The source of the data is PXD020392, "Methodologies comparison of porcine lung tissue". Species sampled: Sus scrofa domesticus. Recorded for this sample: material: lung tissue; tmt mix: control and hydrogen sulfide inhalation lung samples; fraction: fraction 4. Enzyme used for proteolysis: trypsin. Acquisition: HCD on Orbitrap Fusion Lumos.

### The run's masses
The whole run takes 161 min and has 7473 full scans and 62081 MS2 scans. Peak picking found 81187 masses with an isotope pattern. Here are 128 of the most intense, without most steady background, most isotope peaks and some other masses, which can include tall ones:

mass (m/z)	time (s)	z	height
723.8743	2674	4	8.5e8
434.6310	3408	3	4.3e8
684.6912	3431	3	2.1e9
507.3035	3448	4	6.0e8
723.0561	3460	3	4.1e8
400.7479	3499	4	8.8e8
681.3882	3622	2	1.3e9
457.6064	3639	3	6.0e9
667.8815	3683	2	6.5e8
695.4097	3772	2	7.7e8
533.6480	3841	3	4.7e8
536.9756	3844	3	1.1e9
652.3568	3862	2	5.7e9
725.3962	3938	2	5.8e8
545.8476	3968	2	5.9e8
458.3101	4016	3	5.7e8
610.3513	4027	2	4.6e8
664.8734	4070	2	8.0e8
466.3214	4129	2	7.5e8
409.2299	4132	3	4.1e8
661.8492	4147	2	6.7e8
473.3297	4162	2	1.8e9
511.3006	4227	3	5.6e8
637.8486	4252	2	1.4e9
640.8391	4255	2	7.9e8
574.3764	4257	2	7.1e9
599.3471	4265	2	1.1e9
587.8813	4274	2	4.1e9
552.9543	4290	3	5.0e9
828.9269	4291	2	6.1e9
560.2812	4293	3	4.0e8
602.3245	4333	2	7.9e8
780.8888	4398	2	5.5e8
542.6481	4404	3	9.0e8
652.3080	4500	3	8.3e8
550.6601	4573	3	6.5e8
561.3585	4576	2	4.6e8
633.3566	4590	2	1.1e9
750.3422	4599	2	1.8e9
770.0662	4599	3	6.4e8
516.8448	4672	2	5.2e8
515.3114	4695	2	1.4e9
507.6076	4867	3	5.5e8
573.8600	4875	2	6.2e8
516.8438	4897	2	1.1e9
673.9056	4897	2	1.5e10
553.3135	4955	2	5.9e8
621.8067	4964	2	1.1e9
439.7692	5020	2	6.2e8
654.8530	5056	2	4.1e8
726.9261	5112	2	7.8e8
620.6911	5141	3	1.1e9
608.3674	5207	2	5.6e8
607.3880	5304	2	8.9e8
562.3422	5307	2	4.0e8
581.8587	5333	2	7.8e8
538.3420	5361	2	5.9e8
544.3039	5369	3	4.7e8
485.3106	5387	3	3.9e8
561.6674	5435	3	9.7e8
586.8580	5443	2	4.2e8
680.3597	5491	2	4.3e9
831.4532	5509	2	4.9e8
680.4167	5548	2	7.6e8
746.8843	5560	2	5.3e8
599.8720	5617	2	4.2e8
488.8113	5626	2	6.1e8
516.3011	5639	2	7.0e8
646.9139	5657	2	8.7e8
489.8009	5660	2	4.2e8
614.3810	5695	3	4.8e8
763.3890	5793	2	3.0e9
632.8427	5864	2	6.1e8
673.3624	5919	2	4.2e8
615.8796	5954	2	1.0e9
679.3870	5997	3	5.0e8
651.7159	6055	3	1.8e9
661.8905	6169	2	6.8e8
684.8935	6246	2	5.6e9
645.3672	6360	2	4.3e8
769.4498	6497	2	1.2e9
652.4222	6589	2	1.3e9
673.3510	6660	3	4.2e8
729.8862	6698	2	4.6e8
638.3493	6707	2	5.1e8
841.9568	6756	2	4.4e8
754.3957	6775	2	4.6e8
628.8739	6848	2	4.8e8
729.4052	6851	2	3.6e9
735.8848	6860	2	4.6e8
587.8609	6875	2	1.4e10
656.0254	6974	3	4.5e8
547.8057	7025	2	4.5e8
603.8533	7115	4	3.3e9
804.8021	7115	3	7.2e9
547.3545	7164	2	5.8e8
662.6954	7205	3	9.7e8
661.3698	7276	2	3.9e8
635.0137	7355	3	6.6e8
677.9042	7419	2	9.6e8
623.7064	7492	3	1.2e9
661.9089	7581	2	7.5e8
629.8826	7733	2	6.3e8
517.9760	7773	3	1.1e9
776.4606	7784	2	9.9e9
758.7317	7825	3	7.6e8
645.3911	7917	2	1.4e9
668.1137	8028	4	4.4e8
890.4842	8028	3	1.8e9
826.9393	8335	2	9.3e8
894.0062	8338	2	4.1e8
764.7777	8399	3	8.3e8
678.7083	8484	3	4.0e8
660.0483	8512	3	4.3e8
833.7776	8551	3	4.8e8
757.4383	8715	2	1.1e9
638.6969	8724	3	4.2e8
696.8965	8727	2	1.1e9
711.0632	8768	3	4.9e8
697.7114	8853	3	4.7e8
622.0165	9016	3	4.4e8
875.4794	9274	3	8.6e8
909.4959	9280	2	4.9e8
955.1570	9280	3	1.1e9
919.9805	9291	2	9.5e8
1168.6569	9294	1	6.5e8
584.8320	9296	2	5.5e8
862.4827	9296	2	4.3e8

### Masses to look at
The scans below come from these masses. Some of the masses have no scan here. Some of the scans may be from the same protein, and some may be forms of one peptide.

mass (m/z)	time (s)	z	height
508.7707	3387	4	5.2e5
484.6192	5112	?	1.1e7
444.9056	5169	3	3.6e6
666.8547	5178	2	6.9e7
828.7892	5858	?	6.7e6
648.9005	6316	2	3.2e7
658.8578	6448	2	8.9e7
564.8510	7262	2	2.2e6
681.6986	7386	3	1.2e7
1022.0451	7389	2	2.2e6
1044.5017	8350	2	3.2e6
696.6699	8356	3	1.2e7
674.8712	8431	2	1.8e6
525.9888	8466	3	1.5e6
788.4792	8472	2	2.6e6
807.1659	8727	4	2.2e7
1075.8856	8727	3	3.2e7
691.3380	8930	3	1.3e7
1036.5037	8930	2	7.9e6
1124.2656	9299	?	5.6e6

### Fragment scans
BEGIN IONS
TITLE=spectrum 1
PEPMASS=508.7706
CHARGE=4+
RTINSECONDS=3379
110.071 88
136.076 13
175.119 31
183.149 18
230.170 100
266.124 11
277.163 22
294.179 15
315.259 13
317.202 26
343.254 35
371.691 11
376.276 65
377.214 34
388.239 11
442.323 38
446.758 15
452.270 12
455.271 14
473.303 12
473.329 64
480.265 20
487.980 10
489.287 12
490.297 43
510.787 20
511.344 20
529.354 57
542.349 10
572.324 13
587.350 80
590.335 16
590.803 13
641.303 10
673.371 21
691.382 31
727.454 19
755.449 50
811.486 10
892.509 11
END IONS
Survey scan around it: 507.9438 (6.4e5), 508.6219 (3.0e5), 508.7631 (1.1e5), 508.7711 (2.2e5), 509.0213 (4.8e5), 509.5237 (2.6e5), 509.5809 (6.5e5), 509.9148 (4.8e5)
Rank 1: (tmt)-LVSPEHQC(cam)QHPLTTR
Chance of being right: 99%
Other candidates: nothing close
From: Latent-transforming growth factor beta-binding protein 3 (LTBP3, A0A8D0TJ19)
Ions assigned:
175.119: y1+
377.214: y3+
490.297: y4+
587.350: y5+
294.179: y5++
343.254: b1+
442.323: b2+
529.354: b3+
755.449: b5+
892.509: b6+
446.758: b6++
510.787: b7++
590.803: b8++
511.344: b3-H2O+
315.259: a1+
727.454: a5+
266.124: internal HQ
110.071: immonium H
230.170: intact tag

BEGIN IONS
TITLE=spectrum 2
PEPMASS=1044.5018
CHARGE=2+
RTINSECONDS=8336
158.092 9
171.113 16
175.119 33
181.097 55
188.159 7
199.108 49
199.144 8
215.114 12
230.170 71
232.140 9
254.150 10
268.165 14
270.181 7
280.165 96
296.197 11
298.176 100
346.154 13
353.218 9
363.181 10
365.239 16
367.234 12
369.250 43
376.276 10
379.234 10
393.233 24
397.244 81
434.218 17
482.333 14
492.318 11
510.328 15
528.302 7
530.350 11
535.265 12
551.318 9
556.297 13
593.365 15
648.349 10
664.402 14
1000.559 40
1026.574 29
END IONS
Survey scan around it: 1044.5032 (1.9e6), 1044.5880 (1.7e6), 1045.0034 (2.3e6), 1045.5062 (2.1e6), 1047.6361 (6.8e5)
Rank 1: (tmt)-YYWGGSYSWDM(ox)AK(tmt)
Chance of being right: 90%
Other candidates: nothing close
From: Fibrinogen beta chain (A0A8D0Z5X4)
Ions assigned:
376.276: y1+
393.233: b1+
556.297: b2+
530.350: y3-CH4SO+
365.239: a1+
528.302: a2+
230.170: intact tag

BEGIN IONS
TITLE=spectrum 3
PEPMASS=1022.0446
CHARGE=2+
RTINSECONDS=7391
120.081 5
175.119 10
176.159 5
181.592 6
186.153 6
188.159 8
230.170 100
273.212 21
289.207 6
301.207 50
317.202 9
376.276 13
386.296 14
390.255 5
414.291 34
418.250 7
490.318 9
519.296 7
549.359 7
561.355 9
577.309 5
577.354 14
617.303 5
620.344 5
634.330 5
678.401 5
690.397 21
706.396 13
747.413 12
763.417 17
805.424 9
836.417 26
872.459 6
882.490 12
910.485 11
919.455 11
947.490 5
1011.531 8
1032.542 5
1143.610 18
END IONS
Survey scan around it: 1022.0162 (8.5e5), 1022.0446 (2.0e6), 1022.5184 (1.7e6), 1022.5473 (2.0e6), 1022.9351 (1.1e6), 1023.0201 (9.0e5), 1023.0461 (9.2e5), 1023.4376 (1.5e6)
Rank 1: (tmt)-AIYEGFTVQN(deam)EANK(tmt)
Chance of being right: 99%
Other candidates: nothing close
From: Fibrinogen beta chain (A0A8D0Z5X4)
Ions assigned:
376.276: y1+
490.318: y2+
561.355: y3+
690.397: y4+
805.424: y5+
1032.542: y7+
301.207: b1+
414.291: b2+
577.354: b3+
706.396: b4+
763.417: b5+
910.485: b6+
1011.531: b7+
273.212: a1+
386.296: a2+
549.359: a3+
678.401: a4+
882.490: a6+
120.081: immonium F
230.170: intact tag

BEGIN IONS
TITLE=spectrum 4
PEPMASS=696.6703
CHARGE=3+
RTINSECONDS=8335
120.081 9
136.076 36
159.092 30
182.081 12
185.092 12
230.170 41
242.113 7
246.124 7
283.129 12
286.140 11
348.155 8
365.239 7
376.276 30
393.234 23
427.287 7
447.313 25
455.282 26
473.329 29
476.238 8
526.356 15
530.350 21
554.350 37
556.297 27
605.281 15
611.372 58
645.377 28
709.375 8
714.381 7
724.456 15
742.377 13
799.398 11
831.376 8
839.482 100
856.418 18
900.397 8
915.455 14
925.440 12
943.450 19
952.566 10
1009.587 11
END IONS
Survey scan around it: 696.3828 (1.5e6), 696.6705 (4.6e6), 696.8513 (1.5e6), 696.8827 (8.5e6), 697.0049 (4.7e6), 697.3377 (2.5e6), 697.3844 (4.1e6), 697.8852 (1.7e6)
The same neutral mass as scan 2, at another charge and at about the same time. Recurring here: that scan's b1+, b2+ and y1+.
Rank 1: (tmt)-YYWGGSYSWDM(ox)AK(tmt)
Chance of being right: 99%
Other candidates: nothing close
From: Fibrinogen beta chain (A0A8D0Z5X4)
Ions assigned:
376.276: y1+
447.313: y2+
709.375: y4+
393.234: b1+
556.297: b2+
742.377: b3+
799.398: b4+
856.418: b5+
943.450: b6+
530.350: y3-CH4SO+
645.377: y4-CH4SO+
925.440: b6-H2O+
365.239: a1+
714.381: a3+
915.455: a6+
136.076: immonium Y
159.092: immonium W
230.170: intact tag

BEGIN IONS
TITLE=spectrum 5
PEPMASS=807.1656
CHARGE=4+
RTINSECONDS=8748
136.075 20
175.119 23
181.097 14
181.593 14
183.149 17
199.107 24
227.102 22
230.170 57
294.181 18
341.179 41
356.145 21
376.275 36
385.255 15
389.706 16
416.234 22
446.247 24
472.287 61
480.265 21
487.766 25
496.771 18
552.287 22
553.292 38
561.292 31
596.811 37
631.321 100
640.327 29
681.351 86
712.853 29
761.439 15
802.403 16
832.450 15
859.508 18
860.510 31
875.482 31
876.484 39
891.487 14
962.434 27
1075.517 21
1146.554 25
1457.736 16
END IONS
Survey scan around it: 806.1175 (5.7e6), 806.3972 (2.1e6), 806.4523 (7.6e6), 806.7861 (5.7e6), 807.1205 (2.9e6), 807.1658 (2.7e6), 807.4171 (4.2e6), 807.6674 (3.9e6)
Rank 1: (tmt)-ADHQPLTEASYVNLPTIALC(cam)NTDSPLR
Chance of being right: 99%
Other candidates: nothing close
From: Small ribosomal subunit protein uS2 (RPSA, Q4GWZ2)
Ions assigned:
175.119: y1+
385.255: y3+
472.287: y4+
802.403: y7+
962.434: y8+
1075.517: y9+
1146.554: y10+
1457.736: y13+
416.234: b2+
553.292: b3+
681.351: b4+
341.179: b4++
389.706: b5++
891.487: b6+
446.247: b6++
496.771: b7++
561.292: b8++
596.811: b9++
640.327: b10++
487.766: b7-H2O++
552.287: b8-H2O++
631.321: b10-H2O++
712.853: b11-H2O++
181.097: internal PT-H2O
199.107: internal PT
136.075: immonium Y
230.170: intact tag

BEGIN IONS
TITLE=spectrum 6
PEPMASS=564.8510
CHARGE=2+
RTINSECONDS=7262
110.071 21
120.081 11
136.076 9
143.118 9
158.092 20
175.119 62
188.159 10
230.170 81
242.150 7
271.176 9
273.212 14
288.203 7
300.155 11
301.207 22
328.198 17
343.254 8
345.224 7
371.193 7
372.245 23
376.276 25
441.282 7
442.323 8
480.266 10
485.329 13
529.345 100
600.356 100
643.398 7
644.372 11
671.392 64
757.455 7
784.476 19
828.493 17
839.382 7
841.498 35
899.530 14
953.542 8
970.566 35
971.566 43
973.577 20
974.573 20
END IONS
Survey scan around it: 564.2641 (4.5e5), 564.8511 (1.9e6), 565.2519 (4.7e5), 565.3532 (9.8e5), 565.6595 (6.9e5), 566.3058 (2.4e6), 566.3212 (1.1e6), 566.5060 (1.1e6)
Rank 1: (tmt)-AALDALGLR
Chance of being right: 99%
Other candidates: nothing close
From: Chromosome 7 C6orf47 homolog (C7H6orf47, A5D9L5)
Ions assigned:
175.119: y1+
288.203: y2+
345.224: y3+
529.345: y5+
644.372: y6+
757.455: y7+
828.493: y8+
301.207: b1+
372.245: b2+
485.329: b3+
600.356: b4+
671.392: b5+
784.476: b6+
841.498: b7+
158.092: y1-NH3+
271.176: y2-NH3+
328.198: y3-NH3+
441.282: y4-NH3+
273.212: a1+
643.398: a5+
242.150: internal ALG
300.155: internal ALD
371.193: internal ALDA
230.170: intact tag

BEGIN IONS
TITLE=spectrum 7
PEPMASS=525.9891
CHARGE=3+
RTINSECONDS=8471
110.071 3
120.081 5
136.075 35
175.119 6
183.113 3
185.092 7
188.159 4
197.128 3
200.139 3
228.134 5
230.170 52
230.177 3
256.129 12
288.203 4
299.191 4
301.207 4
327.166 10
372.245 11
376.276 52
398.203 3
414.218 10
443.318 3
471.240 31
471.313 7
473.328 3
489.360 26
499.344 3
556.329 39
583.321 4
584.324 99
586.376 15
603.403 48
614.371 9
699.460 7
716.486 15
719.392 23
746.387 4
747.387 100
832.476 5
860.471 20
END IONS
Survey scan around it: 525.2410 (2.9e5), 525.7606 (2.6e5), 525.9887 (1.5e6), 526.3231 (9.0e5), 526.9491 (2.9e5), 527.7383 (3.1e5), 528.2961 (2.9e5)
Rank 1: (tmt)-S(-h2o)DGIYIINLK(tmt)
Chance of being right: 80%
Other candidates: (tmt)-SD(-h2o)GIYIINLK(tmt) (prob. 10%)
Positional isomers that this scan does not fully resolve.
From: Small ribosomal subunit protein uS2 (RPSA, Q4GWZ2)
Ions assigned (best match):
376.276: y1+
489.360: y2+
603.403: y3+
716.486: y4+
299.191: b1+
414.218: b2+
471.240: b3+
584.324: b4+
747.387: b5+
860.471: b6+
586.376: y3-NH3+
699.460: y4-NH3+
556.329: a4+
719.392: a5+
832.476: a6+
200.139: internal IN-CO
228.134: internal IN
136.075: immonium Y
230.170: intact tag

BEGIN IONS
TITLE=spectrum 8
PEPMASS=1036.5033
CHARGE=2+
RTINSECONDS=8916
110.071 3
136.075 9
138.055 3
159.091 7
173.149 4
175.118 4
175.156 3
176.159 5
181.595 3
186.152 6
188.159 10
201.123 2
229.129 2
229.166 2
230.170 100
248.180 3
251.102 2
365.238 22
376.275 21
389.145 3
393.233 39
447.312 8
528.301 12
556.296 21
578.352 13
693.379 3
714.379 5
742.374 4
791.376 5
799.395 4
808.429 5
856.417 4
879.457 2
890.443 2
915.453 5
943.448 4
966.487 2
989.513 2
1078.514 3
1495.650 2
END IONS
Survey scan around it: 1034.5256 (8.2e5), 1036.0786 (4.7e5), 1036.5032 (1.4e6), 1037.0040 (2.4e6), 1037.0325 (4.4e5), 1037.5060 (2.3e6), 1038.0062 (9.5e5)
Relative to scan 2, the neutral mass is about 16.00 Da lighter. The peaks in common include scan 2's b1+, b2+ and y1+.
Rank 1: (tmt)-YYWGGSYSWDMAK(tmt)
Chance of being right: 99%
Other candidates: nothing close
From: Fibrinogen beta chain (A0A8D0Z5X4)
Ions assigned:
376.275: y1+
447.312: y2+
578.352: y3+
693.379: y4+
879.457: y5+
966.487: y6+
393.233: b1+
556.296: b2+
742.374: b3+
799.395: b4+
856.417: b5+
943.448: b6+
365.238: a1+
528.301: a2+
714.379: a3+
915.453: a6+
251.102: internal SY
389.145: internal SWD
136.075: immonium Y
159.091: immonium W
230.170: intact tag

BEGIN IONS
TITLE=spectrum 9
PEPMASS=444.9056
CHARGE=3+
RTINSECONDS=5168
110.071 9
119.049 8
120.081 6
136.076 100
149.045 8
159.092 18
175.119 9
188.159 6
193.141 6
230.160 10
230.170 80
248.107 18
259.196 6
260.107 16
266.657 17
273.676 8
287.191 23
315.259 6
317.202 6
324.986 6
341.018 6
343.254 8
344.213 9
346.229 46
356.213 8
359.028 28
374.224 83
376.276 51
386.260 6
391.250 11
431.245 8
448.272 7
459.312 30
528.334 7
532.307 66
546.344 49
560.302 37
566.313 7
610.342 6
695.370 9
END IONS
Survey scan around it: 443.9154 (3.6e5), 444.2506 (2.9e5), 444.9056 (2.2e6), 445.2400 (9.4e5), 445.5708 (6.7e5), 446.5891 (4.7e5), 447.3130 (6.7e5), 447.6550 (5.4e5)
Rank 1: (tmt)-GSWYSM(ox)K(tmt)
Chance of being right: 95%
Other candidates: nothing close
From: Fibrinogen beta chain (A0A8D0Z5X4)
Ions assigned:
376.276: y1+
610.342: y3+
287.191: b1+
374.224: b2+
560.302: b3+
459.312: y2-CH4SO+
546.344: y3-CH4SO+
356.213: b2-H2O+
259.196: a1+
346.229: a2+
532.307: a3+
136.076: immonium Y
159.092: immonium W
230.170: intact tag

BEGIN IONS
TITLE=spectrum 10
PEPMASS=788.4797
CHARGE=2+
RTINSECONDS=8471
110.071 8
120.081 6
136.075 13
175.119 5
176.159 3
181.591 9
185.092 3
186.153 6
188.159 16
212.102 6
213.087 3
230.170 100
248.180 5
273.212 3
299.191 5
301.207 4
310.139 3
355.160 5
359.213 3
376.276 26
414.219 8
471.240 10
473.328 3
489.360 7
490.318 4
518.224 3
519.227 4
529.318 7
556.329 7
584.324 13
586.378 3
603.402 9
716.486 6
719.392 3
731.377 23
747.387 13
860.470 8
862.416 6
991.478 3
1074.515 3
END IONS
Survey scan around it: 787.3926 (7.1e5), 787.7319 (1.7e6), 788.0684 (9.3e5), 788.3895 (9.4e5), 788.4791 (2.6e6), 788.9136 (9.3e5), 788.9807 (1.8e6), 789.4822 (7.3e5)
Rank 1: (tmt)-S(-h2o)DGIYIINLK(tmt)
Chance of being right: 85%
Other candidates: (tmt)-SD(-h2o)GIYIINLK(tmt) (prob. 5%)
Positional isomers that this scan does not fully resolve.
From: Small ribosomal subunit protein uS2 (RPSA, Q4GWZ2)
Ions assigned (best match):
376.276: y1+
489.360: y2+
603.402: y3+
716.486: y4+
299.191: b1+
414.219: b2+
471.240: b3+
584.324: b4+
747.387: b5+
860.470: b6+
586.378: y3-NH3+
556.329: a4+
719.392: a5+
136.075: immonium Y
230.170: intact tag

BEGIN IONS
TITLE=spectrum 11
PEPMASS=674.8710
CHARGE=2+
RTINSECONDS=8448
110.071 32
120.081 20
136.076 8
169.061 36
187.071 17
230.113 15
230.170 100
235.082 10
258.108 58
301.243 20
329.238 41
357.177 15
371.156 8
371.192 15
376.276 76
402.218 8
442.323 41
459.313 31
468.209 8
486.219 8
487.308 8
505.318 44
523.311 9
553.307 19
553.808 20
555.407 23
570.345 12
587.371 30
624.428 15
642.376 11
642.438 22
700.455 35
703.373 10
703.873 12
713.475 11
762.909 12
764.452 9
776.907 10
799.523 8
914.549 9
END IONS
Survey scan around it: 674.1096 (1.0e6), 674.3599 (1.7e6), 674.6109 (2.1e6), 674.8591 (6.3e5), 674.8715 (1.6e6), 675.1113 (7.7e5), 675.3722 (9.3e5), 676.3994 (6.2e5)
Rank 1: (ac)-SGALDVLQM(ox)K(tmt)
Chance of being right: 99%
Other candidates: nothing close
From: Small ribosomal subunit protein uS2 (RPSA, Q4GWZ2)
Ions assigned:
376.276: y1+
523.311: y2+
764.452: y4+
187.071: b2+
258.108: b3+
371.192: b4+
486.219: b5+
459.313: y2-CH4SO+
587.371: y3-CH4SO+
700.455: y4-CH4SO+
799.523: y5-CH4SO+
914.549: y6-CH4SO+
169.061: b2-H2O+
468.209: b5-H2O+
230.113: a3+
357.177: internal GALD
230.170: intact tag

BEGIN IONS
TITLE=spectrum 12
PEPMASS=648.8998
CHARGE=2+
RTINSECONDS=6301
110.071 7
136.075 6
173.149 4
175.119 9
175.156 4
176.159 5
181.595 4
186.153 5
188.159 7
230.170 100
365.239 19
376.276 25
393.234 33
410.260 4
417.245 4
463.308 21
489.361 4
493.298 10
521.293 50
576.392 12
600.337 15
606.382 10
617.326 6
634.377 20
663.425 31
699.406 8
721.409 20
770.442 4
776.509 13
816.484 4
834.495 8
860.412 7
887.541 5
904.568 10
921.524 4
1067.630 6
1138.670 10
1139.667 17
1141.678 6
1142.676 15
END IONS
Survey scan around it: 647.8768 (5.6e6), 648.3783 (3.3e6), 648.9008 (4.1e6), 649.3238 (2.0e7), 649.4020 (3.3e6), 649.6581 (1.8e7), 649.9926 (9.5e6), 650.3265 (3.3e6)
Rank 1: (tmt)-YQISLSK(tmt)
Chance of being right: 99%
Other candidates: nothing close
From: Fibrinogen beta chain (A0A8D0Z5X4)
Ions assigned:
376.276: y1+
463.308: y2+
576.392: y3+
663.425: y4+
776.509: y5+
904.568: y6+
393.234: b1+
521.293: b2+
634.377: b3+
721.409: b4+
834.495: b5+
921.524: b6+
887.541: y6-NH3+
816.484: b5-H2O+
365.239: a1+
493.298: a2+
606.382: a3+
136.075: immonium Y
230.170: intact tag

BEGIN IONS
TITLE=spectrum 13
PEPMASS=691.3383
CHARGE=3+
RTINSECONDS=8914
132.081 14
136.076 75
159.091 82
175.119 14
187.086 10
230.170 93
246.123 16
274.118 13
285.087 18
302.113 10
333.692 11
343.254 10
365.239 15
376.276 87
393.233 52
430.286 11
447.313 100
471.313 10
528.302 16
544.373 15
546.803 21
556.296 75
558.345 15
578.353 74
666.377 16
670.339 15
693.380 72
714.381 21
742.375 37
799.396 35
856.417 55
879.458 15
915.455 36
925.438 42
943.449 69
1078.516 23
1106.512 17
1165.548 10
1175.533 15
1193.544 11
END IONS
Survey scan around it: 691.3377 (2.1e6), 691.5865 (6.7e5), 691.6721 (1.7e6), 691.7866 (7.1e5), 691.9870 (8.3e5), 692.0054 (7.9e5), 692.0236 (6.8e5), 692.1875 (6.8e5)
Same neutral mass as scan 8, at another charge and at about the same time. Recurring here: scan 8's b4+, b5+, b6+, y1+, y2+, y3+, y4+ and y5+.
Rank 1: (tmt)-YYWGGSYSWDMAK(tmt)
Chance of being right: 99%
Other candidates: nothing close
From: Fibrinogen beta chain (A0A8D0Z5X4)
Ions assigned:
376.276: y1+
447.313: y2+
578.353: y3+
693.380: y4+
879.458: y5+
393.233: b1+
556.296: b2+
742.375: b3+
799.396: b4+
856.417: b5+
943.449: b6+
1106.512: b7+
1193.544: b8+
430.286: y2-NH3+
925.438: b6-H2O+
1175.533: b8-H2O+
365.239: a1+
528.302: a2+
714.381: a3+
915.455: a6+
1078.516: a7+
1165.548: a8+
246.123: internal SW-CO
274.118: internal SW
302.113: internal WD
136.076: immonium Y
159.091: immonium W
230.170: intact tag

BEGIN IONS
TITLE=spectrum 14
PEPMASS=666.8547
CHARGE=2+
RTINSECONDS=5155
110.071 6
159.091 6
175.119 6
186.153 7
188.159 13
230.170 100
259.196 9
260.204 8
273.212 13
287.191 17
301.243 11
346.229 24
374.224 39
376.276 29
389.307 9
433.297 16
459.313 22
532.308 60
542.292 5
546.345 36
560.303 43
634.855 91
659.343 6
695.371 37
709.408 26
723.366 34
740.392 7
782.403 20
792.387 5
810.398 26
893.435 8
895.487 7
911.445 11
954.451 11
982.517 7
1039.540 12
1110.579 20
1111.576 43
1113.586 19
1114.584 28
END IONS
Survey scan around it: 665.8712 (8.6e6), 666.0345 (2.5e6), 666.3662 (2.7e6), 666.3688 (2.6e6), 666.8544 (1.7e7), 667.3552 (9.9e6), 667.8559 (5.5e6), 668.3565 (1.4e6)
The same neutral mass as scan 9, at another charge and at about the same time. The peaks in common include scan 9's b1+, b2+, b3+ and y1+.
Rank 1: (tmt)-GSWYSM(ox)K(tmt)
Chance of being right: 99%
Other candidates: nothing close
From: Fibrinogen beta chain (A0A8D0Z5X4)
Ions assigned:
376.276: y1+
287.191: b1+
374.224: b2+
560.303: b3+
723.366: b4+
810.398: b5+
459.313: y2-CH4SO+
546.345: y3-CH4SO+
709.408: y4-CH4SO+
895.487: y5-CH4SO+
982.517: y6-CH4SO+
542.292: b3-H2O+
792.387: b5-H2O+
893.435: b6-CH4SO+
259.196: a1+
346.229: a2+
532.308: a3+
695.371: a4+
782.403: a5+
634.855: precursor-CH4SO++
159.091: immonium W
230.170: intact tag

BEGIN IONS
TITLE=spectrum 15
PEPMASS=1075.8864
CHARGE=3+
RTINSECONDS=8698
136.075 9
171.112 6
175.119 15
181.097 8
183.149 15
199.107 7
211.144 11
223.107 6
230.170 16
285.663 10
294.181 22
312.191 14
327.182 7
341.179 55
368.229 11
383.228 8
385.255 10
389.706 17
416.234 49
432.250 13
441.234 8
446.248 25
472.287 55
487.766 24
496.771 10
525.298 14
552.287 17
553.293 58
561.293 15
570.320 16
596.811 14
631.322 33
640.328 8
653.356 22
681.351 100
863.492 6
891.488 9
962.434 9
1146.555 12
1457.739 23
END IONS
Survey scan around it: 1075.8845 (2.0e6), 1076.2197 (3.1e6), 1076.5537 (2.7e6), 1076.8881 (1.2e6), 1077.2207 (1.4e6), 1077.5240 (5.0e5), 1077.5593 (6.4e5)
The same neutral mass as scan 5, in a different charge state. The peaks in common include that scan's b9++, b10++, y1+, y3+, y4+, y8+, y10+ and y13+.
Rank 1: (tmt)-ADHQPLTEASYVNLPTIALC(cam)NTDSPLR
Chance of being right: 99%
Other candidates: nothing close
From: Small ribosomal subunit protein uS2 (RPSA, Q4GWZ2)
Ions assigned:
175.119: y1+
385.255: y3+
472.287: y4+
962.434: y8+
1146.555: y10+
1457.739: y13+
416.234: b2+
553.293: b3+
681.351: b4+
341.179: b4++
389.706: b5++
891.488: b6+
446.248: b6++
496.771: b7++
561.293: b8++
596.811: b9++
640.328: b10++
368.229: y3-NH3+
487.766: b7-H2O++
552.287: b8-H2O++
631.322: b10-H2O++
525.298: a3+
653.356: a4+
863.492: a6+
171.112: internal PT-CO
181.097: internal PT-H2O
183.149: internal PL-CO
199.107: internal PT
211.144: internal PL
294.181: internal PLT-H2O
312.191: internal PLT
383.228: internal PTIA
441.234: internal PLTE
136.075: immonium Y
230.170: intact tag

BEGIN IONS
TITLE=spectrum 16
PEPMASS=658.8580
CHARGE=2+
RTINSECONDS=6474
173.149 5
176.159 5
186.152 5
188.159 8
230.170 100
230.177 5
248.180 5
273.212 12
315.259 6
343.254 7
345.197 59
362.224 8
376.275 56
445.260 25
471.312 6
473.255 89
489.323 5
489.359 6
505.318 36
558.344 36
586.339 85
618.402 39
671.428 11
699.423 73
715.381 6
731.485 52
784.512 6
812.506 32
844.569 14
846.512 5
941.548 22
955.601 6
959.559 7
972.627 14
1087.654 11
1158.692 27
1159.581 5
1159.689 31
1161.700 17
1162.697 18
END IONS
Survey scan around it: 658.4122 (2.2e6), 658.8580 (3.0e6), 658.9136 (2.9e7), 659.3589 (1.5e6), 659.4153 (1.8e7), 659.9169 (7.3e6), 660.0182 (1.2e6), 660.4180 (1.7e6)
Rank 1: (tmt)-GSWYSMK(tmt)
Chance of being right: 60%
Other candidates: nothing close
From: Fibrinogen beta chain (A0A8D0Z5X4), if the peptide is right
Ions assigned:
376.275: y1+
230.170: intact tag

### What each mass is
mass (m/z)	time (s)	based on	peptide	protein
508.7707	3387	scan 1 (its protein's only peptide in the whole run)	(tmt)-LVSPEHQC(cam)QHPLTTR	LTBP3 (rests on one peptide)
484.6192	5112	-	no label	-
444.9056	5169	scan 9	(tmt)-GSWYSM(ox)K(tmt)	Fibrinogen beta chain (A0A8D0Z5X4)
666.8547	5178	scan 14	(tmt)-GSWYSM(ox)K(tmt)	Fibrinogen beta chain (A0A8D0Z5X4)
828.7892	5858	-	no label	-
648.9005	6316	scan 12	(tmt)-YQISLSK(tmt)	Fibrinogen beta chain (A0A8D0Z5X4)
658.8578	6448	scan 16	(tmt)-GSWYSMK(tmt) (uncertain)	Fibrinogen beta chain (A0A8D0Z5X4), if the peptide is right
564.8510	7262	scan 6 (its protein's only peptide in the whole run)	(tmt)-AALDALGLR	C7H6orf47 (rests on one peptide)
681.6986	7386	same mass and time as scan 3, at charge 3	(tmt)-AIYEGFTVQN(deam)EANK(tmt)	Fibrinogen beta chain (A0A8D0Z5X4)
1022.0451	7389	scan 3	(tmt)-AIYEGFTVQN(deam)EANK(tmt)	Fibrinogen beta chain (A0A8D0Z5X4)
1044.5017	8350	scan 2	(tmt)-YYWGGSYSWDM(ox)AK(tmt)	Fibrinogen beta chain (A0A8D0Z5X4)
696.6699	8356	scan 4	(tmt)-YYWGGSYSWDM(ox)AK(tmt)	Fibrinogen beta chain (A0A8D0Z5X4)
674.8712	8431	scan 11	(ac)-SGALDVLQM(ox)K(tmt)	RPSA
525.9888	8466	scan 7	(tmt)-S(-h2o)DGIYIINLK(tmt) (site uncertain)	RPSA
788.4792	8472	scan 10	(tmt)-S(-h2o)DGIYIINLK(tmt) (site uncertain)	RPSA
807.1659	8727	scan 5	(tmt)-ADHQPLTEASYVNLPTIALC(cam)NTDSPLR	RPSA
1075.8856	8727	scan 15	(tmt)-ADHQPLTEASYVNLPTIALC(cam)NTDSPLR	RPSA
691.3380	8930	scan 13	(tmt)-YYWGGSYSWDMAK(tmt)	Fibrinogen beta chain (A0A8D0Z5X4)
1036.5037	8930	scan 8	(tmt)-YYWGGSYSWDMAK(tmt)	Fibrinogen beta chain (A0A8D0Z5X4)
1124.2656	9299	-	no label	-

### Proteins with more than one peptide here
- Scans 2, 3, 4, 8, 9, 12, 13 and 14: 4 peptides of Fibrinogen beta chain (A0A8D0Z5X4). These scans cover residues 358-378, 450-462 and 476-482 of its 534 residues. Scan 16 may belong here too.
- Scans 5, 7, 10, 11 and 15: 3 peptides of Small ribosomal subunit protein uS2 (RPSA, Q4GWZ2). These scans cover residues 2-11, 43-52 and 129-155 of its 295 residues.